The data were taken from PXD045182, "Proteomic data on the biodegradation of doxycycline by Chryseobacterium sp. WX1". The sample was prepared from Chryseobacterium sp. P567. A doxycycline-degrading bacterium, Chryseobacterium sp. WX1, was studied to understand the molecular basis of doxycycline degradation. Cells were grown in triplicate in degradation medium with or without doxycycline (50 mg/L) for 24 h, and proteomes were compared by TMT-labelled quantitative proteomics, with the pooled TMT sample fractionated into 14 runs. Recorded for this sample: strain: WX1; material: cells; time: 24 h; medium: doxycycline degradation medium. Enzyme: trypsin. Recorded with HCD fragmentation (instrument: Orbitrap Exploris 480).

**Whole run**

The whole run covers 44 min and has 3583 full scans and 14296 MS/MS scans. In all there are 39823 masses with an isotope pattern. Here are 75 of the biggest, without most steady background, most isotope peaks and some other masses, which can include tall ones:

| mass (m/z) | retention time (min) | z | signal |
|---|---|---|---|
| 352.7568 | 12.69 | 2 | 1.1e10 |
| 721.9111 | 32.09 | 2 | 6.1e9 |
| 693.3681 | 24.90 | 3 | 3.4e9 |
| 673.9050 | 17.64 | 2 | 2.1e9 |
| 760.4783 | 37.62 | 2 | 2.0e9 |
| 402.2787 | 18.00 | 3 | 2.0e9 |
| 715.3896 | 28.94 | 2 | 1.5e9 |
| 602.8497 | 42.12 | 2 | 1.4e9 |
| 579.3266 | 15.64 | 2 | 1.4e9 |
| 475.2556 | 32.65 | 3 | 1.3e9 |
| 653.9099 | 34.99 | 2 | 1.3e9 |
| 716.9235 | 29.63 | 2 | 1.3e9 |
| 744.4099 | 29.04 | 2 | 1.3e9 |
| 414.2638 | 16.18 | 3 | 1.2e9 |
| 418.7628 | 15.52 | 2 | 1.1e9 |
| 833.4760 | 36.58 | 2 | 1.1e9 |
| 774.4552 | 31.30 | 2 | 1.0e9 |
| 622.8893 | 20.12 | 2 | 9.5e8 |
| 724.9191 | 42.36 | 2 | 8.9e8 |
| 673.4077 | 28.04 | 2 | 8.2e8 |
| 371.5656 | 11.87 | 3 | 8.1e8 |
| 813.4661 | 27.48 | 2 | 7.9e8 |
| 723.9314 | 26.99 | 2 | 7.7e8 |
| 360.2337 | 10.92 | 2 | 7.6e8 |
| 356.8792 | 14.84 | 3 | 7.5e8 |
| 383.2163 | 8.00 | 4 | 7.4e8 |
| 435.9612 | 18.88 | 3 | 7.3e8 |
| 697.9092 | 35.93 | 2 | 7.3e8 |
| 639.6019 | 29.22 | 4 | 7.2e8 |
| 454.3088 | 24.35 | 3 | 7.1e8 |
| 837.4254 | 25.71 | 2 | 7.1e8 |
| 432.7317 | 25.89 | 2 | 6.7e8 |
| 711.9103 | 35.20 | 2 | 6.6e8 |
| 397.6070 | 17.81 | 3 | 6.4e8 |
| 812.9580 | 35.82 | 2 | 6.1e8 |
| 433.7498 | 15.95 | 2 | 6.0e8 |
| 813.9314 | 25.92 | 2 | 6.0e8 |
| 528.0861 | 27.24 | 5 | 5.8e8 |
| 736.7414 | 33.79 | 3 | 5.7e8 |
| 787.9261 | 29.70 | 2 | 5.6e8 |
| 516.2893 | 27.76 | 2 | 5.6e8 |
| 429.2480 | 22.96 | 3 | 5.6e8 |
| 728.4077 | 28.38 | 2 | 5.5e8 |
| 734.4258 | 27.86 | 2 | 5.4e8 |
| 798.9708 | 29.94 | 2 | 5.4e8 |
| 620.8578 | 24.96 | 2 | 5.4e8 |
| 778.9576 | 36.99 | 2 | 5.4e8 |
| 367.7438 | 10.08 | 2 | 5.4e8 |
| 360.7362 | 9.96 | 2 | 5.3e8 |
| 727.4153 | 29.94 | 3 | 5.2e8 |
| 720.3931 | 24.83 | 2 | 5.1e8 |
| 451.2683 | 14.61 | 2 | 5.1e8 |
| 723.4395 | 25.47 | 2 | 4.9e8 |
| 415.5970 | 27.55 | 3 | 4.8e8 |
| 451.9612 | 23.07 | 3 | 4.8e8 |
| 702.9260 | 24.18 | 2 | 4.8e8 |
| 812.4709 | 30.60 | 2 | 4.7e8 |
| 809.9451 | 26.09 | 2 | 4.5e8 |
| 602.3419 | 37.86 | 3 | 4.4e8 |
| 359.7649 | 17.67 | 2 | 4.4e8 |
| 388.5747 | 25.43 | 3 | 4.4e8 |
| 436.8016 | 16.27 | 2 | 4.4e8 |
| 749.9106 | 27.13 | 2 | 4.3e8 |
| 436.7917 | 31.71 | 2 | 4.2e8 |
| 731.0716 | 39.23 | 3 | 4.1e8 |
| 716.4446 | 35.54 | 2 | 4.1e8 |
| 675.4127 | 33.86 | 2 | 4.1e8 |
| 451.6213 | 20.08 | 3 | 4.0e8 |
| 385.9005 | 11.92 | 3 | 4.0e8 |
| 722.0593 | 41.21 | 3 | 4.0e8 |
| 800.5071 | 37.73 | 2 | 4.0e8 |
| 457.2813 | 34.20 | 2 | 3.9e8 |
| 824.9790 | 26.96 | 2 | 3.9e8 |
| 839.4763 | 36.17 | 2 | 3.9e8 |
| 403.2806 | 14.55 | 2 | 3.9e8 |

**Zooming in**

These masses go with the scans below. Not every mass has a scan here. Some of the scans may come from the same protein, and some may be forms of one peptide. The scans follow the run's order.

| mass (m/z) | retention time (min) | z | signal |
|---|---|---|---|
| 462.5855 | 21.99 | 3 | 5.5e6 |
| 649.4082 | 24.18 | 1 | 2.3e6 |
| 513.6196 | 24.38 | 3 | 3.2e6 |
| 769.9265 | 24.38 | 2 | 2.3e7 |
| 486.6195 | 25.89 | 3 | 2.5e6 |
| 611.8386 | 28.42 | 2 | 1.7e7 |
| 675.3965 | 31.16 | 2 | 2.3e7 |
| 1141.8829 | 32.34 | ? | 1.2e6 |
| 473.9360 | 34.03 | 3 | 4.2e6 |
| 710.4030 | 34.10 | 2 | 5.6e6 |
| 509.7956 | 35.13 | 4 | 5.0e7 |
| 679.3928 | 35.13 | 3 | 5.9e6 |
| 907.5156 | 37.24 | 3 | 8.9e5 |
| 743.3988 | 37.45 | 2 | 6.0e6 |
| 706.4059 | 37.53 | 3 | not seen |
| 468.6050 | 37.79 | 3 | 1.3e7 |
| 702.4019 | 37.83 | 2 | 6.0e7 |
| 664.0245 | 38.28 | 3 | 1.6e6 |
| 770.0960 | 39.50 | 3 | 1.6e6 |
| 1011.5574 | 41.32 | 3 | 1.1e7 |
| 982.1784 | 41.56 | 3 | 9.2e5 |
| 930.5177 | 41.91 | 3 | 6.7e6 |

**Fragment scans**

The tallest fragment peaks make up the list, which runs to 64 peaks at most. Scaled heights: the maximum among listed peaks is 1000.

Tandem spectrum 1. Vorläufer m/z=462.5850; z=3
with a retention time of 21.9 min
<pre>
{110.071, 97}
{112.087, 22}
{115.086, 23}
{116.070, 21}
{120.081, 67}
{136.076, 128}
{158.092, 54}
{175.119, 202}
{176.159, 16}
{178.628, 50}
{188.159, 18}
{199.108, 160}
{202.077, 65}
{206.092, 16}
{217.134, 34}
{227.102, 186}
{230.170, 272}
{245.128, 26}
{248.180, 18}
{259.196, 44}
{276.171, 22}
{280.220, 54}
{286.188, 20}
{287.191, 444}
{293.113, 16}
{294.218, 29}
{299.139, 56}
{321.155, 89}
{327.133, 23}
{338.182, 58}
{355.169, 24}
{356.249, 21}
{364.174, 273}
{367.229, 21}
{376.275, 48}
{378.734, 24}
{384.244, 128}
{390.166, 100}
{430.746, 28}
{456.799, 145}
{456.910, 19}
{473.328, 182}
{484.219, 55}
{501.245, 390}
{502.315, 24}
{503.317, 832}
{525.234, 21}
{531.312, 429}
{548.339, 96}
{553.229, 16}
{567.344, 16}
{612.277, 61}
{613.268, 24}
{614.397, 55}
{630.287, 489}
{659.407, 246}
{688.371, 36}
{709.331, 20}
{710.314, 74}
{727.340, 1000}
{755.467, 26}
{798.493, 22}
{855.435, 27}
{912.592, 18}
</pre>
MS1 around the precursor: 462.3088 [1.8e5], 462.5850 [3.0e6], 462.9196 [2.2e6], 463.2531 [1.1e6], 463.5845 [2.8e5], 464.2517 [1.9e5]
Best hit: GPFK[TMT6plex]PEYYR (99%)
Protein: Adenosylhomocysteinase (ahcY, A0A0N0ZYW2, Chryseobacterium indologenes)
Marked peaks:
112.087  immonium R-NH3
120.081  immonium F
136.076  immonium Y
158.092  y1-NH3
175.119  y1
199.108  PE-CO internal
217.134  PF-CO internal
227.102  PE internal
230.170  intact tag
245.128  PF internal
293.113  EY internal
299.139  YY-CO internal
321.155  y2-NH3
327.133  YY internal
338.182  y2
355.169  y5-H2O 2+
364.174  y5 2+
378.734  b5 2+
390.166  PEY internal
456.910  p-NH3 3+
484.219  y3-NH3
501.245  y3
553.229  PEYY internal
612.277  y4-H2O
630.287  y4
659.407  b4
709.331  y5-H2O
710.314  y5-NH3
727.340  y5

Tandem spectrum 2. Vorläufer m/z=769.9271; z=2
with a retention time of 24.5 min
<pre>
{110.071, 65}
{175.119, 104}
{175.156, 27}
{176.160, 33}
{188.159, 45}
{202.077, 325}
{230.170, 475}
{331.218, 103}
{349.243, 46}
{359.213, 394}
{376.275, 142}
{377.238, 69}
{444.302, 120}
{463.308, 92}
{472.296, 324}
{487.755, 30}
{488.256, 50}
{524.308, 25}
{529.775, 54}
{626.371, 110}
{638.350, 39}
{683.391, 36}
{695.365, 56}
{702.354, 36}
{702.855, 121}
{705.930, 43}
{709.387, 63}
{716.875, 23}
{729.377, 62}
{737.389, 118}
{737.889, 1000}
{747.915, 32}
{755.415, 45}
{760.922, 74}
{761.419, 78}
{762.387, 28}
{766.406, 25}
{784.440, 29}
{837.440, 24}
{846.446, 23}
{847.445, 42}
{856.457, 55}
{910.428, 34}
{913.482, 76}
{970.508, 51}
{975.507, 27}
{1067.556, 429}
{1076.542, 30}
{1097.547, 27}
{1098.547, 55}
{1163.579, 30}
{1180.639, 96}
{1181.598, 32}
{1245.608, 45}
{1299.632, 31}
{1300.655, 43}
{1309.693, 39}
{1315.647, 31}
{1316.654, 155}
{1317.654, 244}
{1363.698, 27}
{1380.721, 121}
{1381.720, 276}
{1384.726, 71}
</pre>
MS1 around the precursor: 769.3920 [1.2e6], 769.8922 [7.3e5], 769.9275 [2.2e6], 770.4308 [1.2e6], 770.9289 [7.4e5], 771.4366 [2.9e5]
Best hit: [TMT6plex]-ELPNTEYSK[TMT6plex] (99%)
Protein: Outer membrane protein assembly factor BamD (bamD, A0A411DPC5, Chryseobacterium indologenes)
Marked peaks:
230.170  intact tag
331.218  a1
359.213  b1
376.275  y1
444.302  a2
463.308  y2
472.296  b2
626.371  y3
683.391  b4
755.415  y4
760.922  p-H2O 2+
761.419  p-NH3 2+
784.440  b5
856.457  y5
913.482  b6
970.508  y6
1067.556  y7
1076.542  b7
1163.579  b8
1180.639  y8

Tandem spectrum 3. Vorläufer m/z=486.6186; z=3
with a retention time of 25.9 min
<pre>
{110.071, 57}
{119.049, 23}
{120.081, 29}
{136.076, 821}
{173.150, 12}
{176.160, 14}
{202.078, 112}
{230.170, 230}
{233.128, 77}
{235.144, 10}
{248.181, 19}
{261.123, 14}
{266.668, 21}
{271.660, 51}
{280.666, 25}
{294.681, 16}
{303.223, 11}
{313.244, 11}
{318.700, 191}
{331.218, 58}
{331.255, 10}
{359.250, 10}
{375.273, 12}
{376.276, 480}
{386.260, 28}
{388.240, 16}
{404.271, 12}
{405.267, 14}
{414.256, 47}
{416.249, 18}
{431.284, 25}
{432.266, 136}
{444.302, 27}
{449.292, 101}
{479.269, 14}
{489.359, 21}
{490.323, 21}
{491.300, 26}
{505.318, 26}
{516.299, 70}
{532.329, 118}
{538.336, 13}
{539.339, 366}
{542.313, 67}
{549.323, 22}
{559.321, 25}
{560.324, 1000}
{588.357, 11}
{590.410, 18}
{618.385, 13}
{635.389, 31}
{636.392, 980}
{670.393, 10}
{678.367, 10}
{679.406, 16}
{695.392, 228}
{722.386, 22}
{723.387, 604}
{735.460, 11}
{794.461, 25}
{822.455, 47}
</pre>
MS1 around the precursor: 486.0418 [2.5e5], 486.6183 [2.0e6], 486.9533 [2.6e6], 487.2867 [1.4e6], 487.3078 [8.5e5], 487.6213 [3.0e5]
Best hit: [TMT6plex]-TTQYVPYK[TMT6plex] (99%)
Protein: Adenosylhomocysteinase (ahcY, A0A0N0ZYW2, Chryseobacterium indologenes)
Marked peaks:
136.076  immonium Y
230.170  intact tag
233.128  PY-CO internal
261.123  PY internal
303.223  a1
318.700  y3 2+
331.218  b1
359.250  y1-NH3
376.276  y1
404.271  a2
414.256  b2-H2O
432.266  b2
532.329  a3
539.339  y2
542.313  b3-H2O
560.324  b3
618.385  y3-H2O
636.392  y3
695.392  a4
723.387  b4
735.460  y4
794.461  a5
822.455  b5

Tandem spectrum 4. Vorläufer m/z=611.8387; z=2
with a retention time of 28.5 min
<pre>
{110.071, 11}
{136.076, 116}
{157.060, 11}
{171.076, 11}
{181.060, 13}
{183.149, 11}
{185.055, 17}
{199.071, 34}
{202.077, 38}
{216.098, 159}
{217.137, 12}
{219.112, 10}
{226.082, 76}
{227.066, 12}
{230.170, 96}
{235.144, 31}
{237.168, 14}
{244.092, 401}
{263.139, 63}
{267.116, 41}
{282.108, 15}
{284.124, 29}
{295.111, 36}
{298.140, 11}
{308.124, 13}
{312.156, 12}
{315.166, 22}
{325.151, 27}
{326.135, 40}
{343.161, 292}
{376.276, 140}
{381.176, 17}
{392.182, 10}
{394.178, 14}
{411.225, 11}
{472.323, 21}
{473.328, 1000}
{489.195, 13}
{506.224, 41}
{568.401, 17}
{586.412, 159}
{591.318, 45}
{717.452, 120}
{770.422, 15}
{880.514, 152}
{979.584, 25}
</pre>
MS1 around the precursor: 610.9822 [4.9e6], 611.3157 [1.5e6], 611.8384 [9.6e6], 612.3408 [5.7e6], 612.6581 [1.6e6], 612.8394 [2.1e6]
Best hit: NEVYMLPK[TMT6plex] (99%)
Protein: Adenosylhomocysteinase (ahcY, A0A0N0ZYW2, Chryseobacterium indologenes)
Marked peaks:
136.076  immonium Y
216.098  a2
226.082  b2-H2O
227.066  b2-NH3
230.170  intact tag
235.144  VY-CO internal
244.092  b2
263.139  VY internal
267.116  YM-CO internal
295.111  YM internal
315.166  a3
325.151  b3-H2O
326.135  b3-NH3
343.161  b3
376.276  y1
392.182  EVY internal
394.178  VYM internal
473.328  y2
489.195  b4-NH3
506.224  b4
568.401  y3-H2O
586.412  y3
717.452  y4
880.514  y5
979.584  y6

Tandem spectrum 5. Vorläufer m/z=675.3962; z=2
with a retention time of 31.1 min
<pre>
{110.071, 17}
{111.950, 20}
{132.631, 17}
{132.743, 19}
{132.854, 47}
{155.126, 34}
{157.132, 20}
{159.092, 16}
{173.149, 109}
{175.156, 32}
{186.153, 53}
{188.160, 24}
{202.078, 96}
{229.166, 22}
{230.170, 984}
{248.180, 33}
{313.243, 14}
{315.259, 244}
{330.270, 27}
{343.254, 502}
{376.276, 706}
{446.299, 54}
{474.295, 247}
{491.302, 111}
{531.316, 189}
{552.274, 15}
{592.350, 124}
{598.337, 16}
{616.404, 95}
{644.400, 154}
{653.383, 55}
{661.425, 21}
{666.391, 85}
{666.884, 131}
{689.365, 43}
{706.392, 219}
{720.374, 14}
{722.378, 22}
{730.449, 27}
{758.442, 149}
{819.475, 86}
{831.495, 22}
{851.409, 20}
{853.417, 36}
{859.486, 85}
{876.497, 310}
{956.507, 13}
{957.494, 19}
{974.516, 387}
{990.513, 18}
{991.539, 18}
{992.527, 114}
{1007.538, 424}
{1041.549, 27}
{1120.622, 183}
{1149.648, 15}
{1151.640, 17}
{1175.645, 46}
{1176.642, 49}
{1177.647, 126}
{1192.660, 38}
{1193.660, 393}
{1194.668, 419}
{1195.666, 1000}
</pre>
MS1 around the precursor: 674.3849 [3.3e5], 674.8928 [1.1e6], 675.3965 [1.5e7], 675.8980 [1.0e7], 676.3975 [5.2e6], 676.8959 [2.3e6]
Best hit: [TMT6plex]-LMGLNTDK[TMT6plex] (99%)
Protein: acetyl-CoA C-acyltransferase (AOB46_11045, A0A0N0ZWS6, Chryseobacterium indologenes)
Marked peaks:
230.170  intact tag
315.259  a1
343.254  b1
376.276  y1
446.299  a2
474.295  b2
491.302  y2
531.316  b3
592.350  y3
616.404  a4
644.400  b4
666.391  p-H2O 2+
666.884  p-NH3 2+
689.365  y4-NH3
706.392  y4
730.449  a5
758.442  b5
819.475  y5
831.495  a6
859.486  b6
876.497  y6
956.507  b7-H2O
957.494  b7-NH3
974.516  b7
990.513  y7-NH3
1007.538  y7

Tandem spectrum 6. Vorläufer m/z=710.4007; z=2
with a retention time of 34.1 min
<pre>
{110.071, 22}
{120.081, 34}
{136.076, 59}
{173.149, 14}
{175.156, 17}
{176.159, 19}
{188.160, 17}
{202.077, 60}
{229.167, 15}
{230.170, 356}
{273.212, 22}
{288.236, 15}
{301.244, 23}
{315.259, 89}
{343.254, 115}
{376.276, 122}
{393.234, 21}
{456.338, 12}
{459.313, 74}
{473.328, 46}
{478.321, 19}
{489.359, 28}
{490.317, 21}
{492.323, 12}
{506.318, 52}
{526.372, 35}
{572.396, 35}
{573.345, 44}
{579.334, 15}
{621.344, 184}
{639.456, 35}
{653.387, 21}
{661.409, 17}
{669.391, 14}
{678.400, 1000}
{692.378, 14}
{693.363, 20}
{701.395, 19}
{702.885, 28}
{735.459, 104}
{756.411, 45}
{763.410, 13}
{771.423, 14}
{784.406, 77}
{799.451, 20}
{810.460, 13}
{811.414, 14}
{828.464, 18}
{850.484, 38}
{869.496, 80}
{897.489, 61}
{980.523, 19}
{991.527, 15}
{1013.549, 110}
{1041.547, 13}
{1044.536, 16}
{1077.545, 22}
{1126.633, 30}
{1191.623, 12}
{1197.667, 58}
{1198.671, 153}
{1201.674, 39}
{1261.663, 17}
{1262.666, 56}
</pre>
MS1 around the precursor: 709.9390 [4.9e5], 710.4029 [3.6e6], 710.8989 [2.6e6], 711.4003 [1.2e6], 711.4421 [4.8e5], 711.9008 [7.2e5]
Best hit: [TMT6plex]-IYDYIM[Oxidation]K[TMT6plex] (98%)
Protein: Outer membrane protein assembly factor BamD (bamD, A0A411DPC5, Chryseobacterium indologenes)
Marked peaks:
136.076  immonium Y
230.170  intact tag
315.259  a1
343.254  b1
376.276  y1
459.313  y2-CH4SO
478.321  a2
506.318  b2
572.396  y3-CH4SO
621.344  b3
678.400  p-CH4SO 2+
701.395  p-H2O 2+
735.459  y4-CH4SO
756.411  a4
784.406  b4
799.451  y4
850.484  y5-CH4SO
869.496  a5
897.489  b5
980.523  b6-CH4SO
1013.549  y6-CH4SO
1044.536  b6
1077.545  y6

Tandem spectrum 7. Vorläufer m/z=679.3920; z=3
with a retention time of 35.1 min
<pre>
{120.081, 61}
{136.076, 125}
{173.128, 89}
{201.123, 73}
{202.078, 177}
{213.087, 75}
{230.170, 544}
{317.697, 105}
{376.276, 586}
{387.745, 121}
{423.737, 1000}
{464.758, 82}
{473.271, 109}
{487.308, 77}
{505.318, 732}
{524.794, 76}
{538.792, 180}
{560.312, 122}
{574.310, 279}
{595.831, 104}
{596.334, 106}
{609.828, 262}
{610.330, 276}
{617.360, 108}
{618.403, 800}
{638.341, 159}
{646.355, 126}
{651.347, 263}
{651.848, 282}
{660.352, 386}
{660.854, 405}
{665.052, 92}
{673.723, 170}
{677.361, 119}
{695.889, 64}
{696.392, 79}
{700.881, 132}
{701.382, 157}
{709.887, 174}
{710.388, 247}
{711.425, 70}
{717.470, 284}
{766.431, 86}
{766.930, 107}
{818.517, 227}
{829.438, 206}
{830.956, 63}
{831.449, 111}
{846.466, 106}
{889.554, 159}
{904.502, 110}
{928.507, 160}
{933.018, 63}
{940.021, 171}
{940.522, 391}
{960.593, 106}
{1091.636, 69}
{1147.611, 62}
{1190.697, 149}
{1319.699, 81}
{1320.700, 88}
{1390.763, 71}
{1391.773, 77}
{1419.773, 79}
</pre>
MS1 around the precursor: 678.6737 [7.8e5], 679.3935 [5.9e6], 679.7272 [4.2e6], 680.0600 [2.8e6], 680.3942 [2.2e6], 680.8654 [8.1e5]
Best hit: [TMT6plex]-FTRPDVMAATVIEK[TMT6plex] (99%)
Protein: acetyl-CoA C-acyltransferase (AOB46_11045, A0A0N0ZWS6, Chryseobacterium indologenes)
Marked peaks:
120.081  immonium F
173.128  TV-CO internal
201.123  TV internal
213.087  PD internal
230.170  intact tag
317.697  b3 2+
376.276  y1
423.737  b5 2+
464.758  b6-NH3 2+
473.271  b6 2+
487.308  y2-H2O
505.318  y2
538.792  b7 2+
574.310  b8 2+
609.828  b9 2+
610.330  b9 2+ isotope
617.360  b3-NH3
618.403  y3
651.347  b10-H2O 2+
651.848  b10-H2O 2+ isotope
660.352  b10 2+
660.854  b10 2+ isotope
700.881  b11-H2O 2+
701.382  b11-H2O 2+ isotope
709.887  b11 2+
710.388  b11 2+ isotope
717.470  y4
766.431  b12 2+
766.930  b12 2+ isotope
818.517  y5
829.438  b5-NH3
830.956  b13 2+
846.466  b5
889.554  y6
928.507  b6-NH3
960.593  y7
1091.636  y8
1147.611  b8
1190.697  y9
1319.699  b10
1320.700  b10 isotope

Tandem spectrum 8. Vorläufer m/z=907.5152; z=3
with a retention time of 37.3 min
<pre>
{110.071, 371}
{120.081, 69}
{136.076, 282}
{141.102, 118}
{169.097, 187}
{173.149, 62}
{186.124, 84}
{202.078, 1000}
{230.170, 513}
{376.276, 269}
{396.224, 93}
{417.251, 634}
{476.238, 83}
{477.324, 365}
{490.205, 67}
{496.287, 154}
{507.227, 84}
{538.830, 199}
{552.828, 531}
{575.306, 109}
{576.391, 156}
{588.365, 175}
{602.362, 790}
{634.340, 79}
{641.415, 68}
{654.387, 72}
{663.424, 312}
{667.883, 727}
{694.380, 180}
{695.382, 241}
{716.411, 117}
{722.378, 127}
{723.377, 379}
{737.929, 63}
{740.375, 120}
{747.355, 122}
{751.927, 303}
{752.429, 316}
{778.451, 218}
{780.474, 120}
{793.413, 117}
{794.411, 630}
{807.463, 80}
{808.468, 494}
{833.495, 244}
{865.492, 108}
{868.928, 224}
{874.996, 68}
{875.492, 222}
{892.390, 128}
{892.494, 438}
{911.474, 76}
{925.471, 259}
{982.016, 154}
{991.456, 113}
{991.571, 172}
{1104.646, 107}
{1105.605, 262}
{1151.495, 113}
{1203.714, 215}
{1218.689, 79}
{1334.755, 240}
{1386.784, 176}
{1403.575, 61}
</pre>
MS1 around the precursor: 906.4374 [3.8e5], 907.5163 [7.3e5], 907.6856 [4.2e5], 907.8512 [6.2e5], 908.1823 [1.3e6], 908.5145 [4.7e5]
Best hit: [TMT6plex]-MK[TMT6plex]N[Deamidated]GTLVMPAINVNDSVTK[TMT6plex] (98%)
Protein: Adenosylhomocysteinase (ahcY, A0A0N0ZYW2, Chryseobacterium indologenes)
Marked peaks:
141.102  PA-CO internal
169.097  PA internal
230.170  intact tag
376.276  y1
396.224  PAIN internal
417.251  b3 2+
477.324  y2
496.287  b5 2+
552.828  b6 2+
576.391  y3
602.362  b7 2+
663.424  y4
667.883  b8 2+
716.411  b9 2+
751.927  b10 2+
752.429  b10 2+ isotope
778.451  y5
808.468  b11 2+
833.495  b3
865.492  b12 2+
892.494  y6
991.571  b5
1104.646  b6
1105.605  y8
1203.714  b7
1218.689  y9
1334.755  b8
1386.784  y11

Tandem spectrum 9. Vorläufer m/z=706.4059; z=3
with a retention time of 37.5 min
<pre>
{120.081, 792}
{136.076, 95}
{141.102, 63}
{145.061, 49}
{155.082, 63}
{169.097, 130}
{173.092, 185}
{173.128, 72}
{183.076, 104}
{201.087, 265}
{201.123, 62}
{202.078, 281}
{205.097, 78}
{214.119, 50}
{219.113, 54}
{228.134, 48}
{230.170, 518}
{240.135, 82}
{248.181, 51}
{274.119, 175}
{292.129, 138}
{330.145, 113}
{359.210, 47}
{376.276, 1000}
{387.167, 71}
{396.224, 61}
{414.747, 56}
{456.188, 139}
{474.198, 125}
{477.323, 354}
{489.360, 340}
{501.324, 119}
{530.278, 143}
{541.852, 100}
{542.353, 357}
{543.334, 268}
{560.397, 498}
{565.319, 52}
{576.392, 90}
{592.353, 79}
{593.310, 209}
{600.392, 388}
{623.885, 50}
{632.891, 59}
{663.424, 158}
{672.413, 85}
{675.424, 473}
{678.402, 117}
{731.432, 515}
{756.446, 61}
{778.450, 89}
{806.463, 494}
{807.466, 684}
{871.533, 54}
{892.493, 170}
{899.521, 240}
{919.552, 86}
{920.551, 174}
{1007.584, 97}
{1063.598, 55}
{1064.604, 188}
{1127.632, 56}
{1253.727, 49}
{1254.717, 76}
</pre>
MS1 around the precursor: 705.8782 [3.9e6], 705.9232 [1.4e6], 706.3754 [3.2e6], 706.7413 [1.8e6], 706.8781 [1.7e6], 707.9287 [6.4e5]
Relative to scan 8, the neutral mass is about 603.33 Da lighter. Shared peaks include scan 8's y1, y2, y3, y4, y5 and y6. Shifted by that mass: that scan's b6 to 501.324 (b3 here), b7 to 600.392 (b4 here), b8 to 731.432 (b5 here).
Best hit: [TMT6plex]-GTLVMPAINVNDSVTK[TMT6plex] (99%)
Protein: Adenosylhomocysteinase (ahcY, A0A0N0ZYW2, Chryseobacterium indologenes)
Marked peaks:
230.170  intact tag
376.276  y1
396.224  PAIN internal
477.323  y2
501.324  b3
576.392  y3
600.392  b4
663.424  y4
731.432  b5
778.450  y5
871.533  a7
892.493  y6
899.521  b7

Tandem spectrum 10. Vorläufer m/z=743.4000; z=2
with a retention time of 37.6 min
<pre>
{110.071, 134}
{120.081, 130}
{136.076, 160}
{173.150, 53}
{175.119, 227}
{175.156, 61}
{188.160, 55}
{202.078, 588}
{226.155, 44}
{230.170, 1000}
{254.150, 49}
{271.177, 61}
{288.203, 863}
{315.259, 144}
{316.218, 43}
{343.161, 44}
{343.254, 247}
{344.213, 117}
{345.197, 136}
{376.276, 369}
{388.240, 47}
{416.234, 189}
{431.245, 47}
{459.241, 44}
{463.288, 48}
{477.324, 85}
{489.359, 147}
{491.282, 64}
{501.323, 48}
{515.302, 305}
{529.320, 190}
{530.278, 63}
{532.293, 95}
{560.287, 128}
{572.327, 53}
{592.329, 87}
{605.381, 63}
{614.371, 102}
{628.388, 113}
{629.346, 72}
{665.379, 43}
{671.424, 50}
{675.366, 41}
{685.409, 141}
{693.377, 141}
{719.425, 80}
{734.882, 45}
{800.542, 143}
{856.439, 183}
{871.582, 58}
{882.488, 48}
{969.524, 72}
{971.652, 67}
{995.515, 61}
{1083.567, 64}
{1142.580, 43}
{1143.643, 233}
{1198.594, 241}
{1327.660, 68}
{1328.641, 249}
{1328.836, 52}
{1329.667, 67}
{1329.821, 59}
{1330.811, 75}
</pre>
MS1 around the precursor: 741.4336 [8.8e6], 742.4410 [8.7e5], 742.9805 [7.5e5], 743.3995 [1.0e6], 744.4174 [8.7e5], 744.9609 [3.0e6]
Best hit: [TMT6plex]-NFTTYLNDLR (75%)
Marked peaks:
120.081  immonium F
136.076  immonium Y
175.119  y1
230.170  intact tag
271.177  y2-NH3
288.203  y2
316.218  a1
343.161  LND internal
344.213  b1
463.288  a2
491.282  b2
592.329  b3
665.379  a4
675.366  b4-H2O
693.377  b4
734.882  p-NH3 2+
856.439  b5
969.524  b6
995.515  y8
1083.567  b7
1142.580  y9
1198.594  b8

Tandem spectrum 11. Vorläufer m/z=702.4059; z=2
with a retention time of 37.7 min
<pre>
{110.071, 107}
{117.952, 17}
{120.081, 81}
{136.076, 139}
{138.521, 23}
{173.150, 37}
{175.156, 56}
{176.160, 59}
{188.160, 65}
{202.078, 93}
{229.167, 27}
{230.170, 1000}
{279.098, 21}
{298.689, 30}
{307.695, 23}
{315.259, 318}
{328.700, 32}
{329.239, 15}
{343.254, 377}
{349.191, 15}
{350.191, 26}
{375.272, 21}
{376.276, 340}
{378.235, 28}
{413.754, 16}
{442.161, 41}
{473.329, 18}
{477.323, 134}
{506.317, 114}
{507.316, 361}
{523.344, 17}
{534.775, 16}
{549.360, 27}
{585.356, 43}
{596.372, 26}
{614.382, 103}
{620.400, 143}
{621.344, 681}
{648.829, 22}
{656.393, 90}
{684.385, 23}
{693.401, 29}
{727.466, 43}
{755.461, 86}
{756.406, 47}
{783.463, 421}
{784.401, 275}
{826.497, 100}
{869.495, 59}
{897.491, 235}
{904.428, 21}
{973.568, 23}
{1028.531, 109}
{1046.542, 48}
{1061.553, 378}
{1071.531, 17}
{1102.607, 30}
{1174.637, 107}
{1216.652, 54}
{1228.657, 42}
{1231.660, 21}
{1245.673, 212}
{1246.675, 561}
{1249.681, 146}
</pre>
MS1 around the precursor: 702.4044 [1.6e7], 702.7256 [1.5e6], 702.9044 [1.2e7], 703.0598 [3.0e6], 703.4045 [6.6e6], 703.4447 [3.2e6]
Against scan 6, the neutral mass is about 15.99 Da lighter. Recurring here: that scan's b1, b2, b3, b4, b5 and y1. Shifted by that mass: scan 6's b6 to 1028.531, y4 to 783.463, y6 to 1061.553.
Best hit: [TMT6plex]-IYDYIMK[TMT6plex] (98%)
Protein: Outer membrane protein assembly factor BamD (bamD, A0A411DPC5, Chryseobacterium indologenes)
Marked peaks:
136.076  immonium Y
230.170  intact tag
279.098  YD internal
315.259  a1
343.254  b1
376.276  y1
442.161  YDY internal
506.317  b2
507.316  y2
620.400  y3
621.344  b3
693.401  p-H2O 2+
783.463  y4
784.401  b4
869.495  a5
897.491  b5
1028.531  b6
1061.553  y6

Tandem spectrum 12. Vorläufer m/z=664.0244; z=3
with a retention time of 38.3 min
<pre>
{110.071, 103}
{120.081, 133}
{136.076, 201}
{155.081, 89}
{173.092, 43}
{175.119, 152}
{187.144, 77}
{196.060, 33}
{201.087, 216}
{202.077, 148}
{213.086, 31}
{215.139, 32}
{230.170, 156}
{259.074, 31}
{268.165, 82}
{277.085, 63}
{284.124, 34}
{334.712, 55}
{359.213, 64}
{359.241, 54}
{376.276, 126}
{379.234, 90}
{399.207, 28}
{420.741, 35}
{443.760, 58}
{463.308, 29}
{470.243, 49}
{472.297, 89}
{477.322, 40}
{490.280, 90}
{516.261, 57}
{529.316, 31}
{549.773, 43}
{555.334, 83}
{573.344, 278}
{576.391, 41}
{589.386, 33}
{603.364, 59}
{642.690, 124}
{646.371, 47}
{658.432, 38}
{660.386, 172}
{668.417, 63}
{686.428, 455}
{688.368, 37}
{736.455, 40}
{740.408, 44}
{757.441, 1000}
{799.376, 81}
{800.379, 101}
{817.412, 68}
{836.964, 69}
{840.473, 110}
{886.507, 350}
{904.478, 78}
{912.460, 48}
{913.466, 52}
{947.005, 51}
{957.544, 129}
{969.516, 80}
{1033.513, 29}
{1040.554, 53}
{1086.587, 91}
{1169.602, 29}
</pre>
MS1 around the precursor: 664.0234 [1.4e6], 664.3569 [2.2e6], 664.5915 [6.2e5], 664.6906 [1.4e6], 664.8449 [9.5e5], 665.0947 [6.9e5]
Best hit: [TMT6plex]-EITLAEAEM[Oxidation]PGLMAIR (99%)
Protein: Adenosylhomocysteinase (ahcY, A0A0N0ZYW2, Chryseobacterium indologenes)
Marked peaks:
155.081  PG internal
173.092  AE-CO internal
175.119  y1
187.144  IT-CO internal
201.087  AE internal
215.139  IT internal
230.170  intact tag
259.074  EM[Oxidation]-H2O internal
268.165  PGL internal
277.085  EM[Oxidation] internal
359.213  b1
359.241  y3
399.207  PGLM internal
470.243  PGLMA internal
472.297  b2
490.280  y4
555.334  b3-H2O
573.344  b3
603.364  y5
642.690  p-CH4SO 3+
658.432  a4
660.386  y6
668.417  b4-H2O
686.428  b4
740.408  y7-NH3
757.441  y7
840.473  y8-CH4SO
886.507  b6
904.478  y8
957.544  b7
969.516  y9-CH4SO
1033.513  y9
1040.554  y10-CH4SO
1086.587  b8
1169.602  y11-CH4SO

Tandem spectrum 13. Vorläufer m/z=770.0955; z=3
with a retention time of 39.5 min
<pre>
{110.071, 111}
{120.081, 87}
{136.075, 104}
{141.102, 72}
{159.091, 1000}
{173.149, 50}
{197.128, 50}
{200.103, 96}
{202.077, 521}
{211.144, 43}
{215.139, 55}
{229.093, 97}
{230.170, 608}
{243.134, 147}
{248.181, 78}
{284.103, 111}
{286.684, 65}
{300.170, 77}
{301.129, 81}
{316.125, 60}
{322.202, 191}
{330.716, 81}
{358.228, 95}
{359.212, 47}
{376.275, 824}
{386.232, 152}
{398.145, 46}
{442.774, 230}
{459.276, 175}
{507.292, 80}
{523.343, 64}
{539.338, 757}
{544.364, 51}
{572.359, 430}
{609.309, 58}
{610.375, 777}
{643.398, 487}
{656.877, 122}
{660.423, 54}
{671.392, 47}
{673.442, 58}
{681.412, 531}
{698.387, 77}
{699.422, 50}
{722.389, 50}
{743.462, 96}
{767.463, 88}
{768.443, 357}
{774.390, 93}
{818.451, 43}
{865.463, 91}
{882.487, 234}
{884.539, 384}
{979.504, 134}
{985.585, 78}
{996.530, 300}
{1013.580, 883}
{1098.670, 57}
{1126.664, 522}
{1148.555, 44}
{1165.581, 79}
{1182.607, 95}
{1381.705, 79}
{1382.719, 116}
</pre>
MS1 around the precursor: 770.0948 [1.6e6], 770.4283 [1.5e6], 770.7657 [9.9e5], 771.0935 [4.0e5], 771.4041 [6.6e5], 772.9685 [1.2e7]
Best hit: [TMT6plex]-QTLAQIELWNNSAAYK[TMT6plex] (99%)
Protein: Adenosylhomocysteinase (ahcY, A0A0N0ZYW2, Chryseobacterium indologenes)
Marked peaks:
136.075  immonium Y
159.091  immonium W
197.128  TL-H2O internal
200.103  AQ internal
215.139  TL internal
229.093  NN internal
230.170  intact tag
243.134  IE internal
300.170  LW internal
301.129  WN internal
316.125  NNS internal
358.228  b1
376.275  y1
459.276  b2
539.338  y2
544.364  a3
572.359  b3
610.375  y3
643.398  b4
681.412  y4
768.443  y5
865.463  y6-NH3
882.487  y6
884.539  b6
979.504  y7-NH3
985.585  a7
996.530  y7
1013.580  b7
1098.670  a8
1126.664  b8
1165.581  y8-NH3
1182.607  y8

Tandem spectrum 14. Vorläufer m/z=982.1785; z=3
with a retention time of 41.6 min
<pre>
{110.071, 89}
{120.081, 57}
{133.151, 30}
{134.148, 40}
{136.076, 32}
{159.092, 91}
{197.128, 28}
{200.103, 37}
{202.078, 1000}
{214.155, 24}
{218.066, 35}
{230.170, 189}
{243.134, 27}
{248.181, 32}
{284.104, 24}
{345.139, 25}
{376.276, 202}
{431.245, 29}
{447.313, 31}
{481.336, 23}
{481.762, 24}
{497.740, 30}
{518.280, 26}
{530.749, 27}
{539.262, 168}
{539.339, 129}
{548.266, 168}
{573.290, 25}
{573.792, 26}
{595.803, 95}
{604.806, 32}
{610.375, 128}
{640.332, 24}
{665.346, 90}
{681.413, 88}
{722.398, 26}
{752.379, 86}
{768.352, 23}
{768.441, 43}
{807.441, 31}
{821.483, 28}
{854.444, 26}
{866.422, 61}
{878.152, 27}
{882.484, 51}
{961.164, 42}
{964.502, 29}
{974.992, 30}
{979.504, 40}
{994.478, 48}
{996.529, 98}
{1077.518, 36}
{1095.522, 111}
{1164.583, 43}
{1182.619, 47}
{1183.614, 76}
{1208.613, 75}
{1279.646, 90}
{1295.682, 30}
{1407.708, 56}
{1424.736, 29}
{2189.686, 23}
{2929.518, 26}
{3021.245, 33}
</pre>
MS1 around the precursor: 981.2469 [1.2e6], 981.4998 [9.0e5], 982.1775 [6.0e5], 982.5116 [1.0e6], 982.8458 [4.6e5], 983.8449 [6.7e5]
Against scan 13, this peptide measures about 636.25 Da heavier. Recurring here: scan 13's y1, y2, y3, y4, y5, y6, y7 and y8. Moved by the same mass: scan 13's b1 to 994.478 (b7 here), b2 to 1095.522 (b8 here), b3 to 1208.613 (b9 here), b4 to 1279.646 (b10 here).
Best hit: [TMT6plex]-SNSFSNQTLAQIELWNNSAAYK[TMT6plex] (99%)
Protein: Adenosylhomocysteinase (ahcY, A0A0N0ZYW2, Chryseobacterium indologenes)
Marked peaks:
120.081  immonium F
136.076  immonium Y
159.092  immonium W
200.103  AQ internal
230.170  intact tag
243.134  IE internal
376.276  y1
431.245  b2
518.280  b3
539.339  y2
610.375  y3
665.346  b4
681.413  y4
752.379  b5
768.441  y5
866.422  b6
882.484  y6
979.504  y7-NH3
994.478  b7
996.529  y7
1077.518  b8-H2O
1095.522  b8
1182.619  y8
1208.613  b9
1279.646  b10
1295.682  y9
1407.708  b11
1424.736  y10

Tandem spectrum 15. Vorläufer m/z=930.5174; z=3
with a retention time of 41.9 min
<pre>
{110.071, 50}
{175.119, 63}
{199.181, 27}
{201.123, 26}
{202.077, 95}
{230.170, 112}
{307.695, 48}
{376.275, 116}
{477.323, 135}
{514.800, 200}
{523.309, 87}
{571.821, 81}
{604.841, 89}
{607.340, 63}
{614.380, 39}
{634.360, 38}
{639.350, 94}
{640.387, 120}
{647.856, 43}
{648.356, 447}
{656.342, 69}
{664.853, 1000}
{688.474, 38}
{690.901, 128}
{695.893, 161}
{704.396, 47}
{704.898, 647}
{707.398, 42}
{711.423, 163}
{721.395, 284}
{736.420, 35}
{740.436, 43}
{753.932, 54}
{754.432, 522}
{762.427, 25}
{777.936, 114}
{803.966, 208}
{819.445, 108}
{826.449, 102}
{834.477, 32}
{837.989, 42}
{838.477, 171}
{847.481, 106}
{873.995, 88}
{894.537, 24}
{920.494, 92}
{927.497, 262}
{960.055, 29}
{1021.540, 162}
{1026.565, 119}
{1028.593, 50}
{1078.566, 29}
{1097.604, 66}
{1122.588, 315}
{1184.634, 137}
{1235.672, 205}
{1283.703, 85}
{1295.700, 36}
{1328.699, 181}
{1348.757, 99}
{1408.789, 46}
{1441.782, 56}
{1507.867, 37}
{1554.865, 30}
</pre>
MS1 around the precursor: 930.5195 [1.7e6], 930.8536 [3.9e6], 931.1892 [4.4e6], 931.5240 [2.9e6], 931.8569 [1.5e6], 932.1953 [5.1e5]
Best hit: [TMT6plex]-RLDTVVDNADIIITTTGNFNIVR (99%)
Protein: Adenosylhomocysteinase (ahcY, A0A0N0ZYW2, Chryseobacterium indologenes)
Marked peaks:
175.119  y1
201.123  TV internal
230.170  intact tag
307.695  b3 2+
514.800  b7 2+
571.821  b8 2+
607.340  b9 2+
614.380  b3
656.342  b10-NH3 2+
664.853  b10 2+
721.395  b11 2+
762.427  y6
777.936  b12 2+
819.445  y7
834.477  b13 2+
920.494  y8
1021.540  y9
1028.593  b7
1122.588  y10
1235.672  y11
1328.699  b10
1348.757  y12
1441.782  b11
1554.865  b12

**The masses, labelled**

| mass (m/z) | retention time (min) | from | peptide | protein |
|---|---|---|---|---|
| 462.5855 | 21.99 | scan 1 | GPFK[TMT6plex]PEYYR | ahcY |
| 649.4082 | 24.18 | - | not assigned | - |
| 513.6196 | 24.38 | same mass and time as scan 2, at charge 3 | [TMT6plex]-ELPNTEYSK[TMT6plex] | bamD |
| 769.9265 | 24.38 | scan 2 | [TMT6plex]-ELPNTEYSK[TMT6plex] | bamD |
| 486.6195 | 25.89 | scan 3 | [TMT6plex]-TTQYVPYK[TMT6plex] | ahcY |
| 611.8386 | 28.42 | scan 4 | NEVYMLPK[TMT6plex] | ahcY |
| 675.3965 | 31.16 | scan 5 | [TMT6plex]-LMGLNTDK[TMT6plex] | acetyl-CoA C-acyltransferase (A0A0N0ZWS6) |
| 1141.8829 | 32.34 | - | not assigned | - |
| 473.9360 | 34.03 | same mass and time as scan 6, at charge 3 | [TMT6plex]-IYDYIM[Oxidation]K[TMT6plex] | bamD |
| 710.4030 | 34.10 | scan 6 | [TMT6plex]-IYDYIM[Oxidation]K[TMT6plex] | bamD |
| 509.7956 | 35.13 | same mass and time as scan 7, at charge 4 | [TMT6plex]-FTRPDVMAATVIEK[TMT6plex] | acetyl-CoA C-acyltransferase (A0A0N0ZWS6) |
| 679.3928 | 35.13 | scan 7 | [TMT6plex]-FTRPDVMAATVIEK[TMT6plex] | acetyl-CoA C-acyltransferase (A0A0N0ZWS6) |
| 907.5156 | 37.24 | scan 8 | [TMT6plex]-MK[TMT6plex]N[Deamidated]GTLVMPAINVNDSVTK[TMT6plex] | ahcY |
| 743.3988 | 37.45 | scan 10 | [TMT6plex]-NFTTYLNDLR (uncertain) | - |
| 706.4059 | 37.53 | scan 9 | [TMT6plex]-GTLVMPAINVNDSVTK[TMT6plex] | ahcY |
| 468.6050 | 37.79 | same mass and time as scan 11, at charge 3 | [TMT6plex]-IYDYIMK[TMT6plex] | bamD |
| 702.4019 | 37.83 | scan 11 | [TMT6plex]-IYDYIMK[TMT6plex] | bamD |
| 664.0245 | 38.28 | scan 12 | [TMT6plex]-EITLAEAEM[Oxidation]PGLMAIR | ahcY |
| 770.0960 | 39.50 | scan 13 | [TMT6plex]-QTLAQIELWNNSAAYK[TMT6plex] | ahcY |
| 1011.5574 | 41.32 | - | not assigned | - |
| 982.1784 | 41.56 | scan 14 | [TMT6plex]-SNSFSNQTLAQIELWNNSAAYK[TMT6plex] | ahcY |
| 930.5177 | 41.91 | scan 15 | [TMT6plex]-RLDTVVDNADIIITTTGNFNIVR | ahcY |

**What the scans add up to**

- Scans 1, 3, 4, 8, 9, 12, 13, 14 and 15: 9 peptides of Adenosylhomocysteinase (ahcY, A0A0N0ZYW2, Chryseobacterium indologenes). These scans cover residues 4-11, 24-39, 173-191, 266-288, 364-393 and 428-436 of its 437 residues.
- Scans 2, 6 and 11: 2 peptides of Outer membrane protein assembly factor BamD (bamD, A0A411DPC5, Chryseobacterium indologenes). These scans cover residues 202-208 and 239-247 of its 331 residues.
- Scans 5 and 7: 2 peptides of acetyl-CoA C-acyltransferase (AOB46_11045, A0A0N0ZWS6, Chryseobacterium indologenes). These scans cover residues 24-37 and 74-81 of its 392 residues.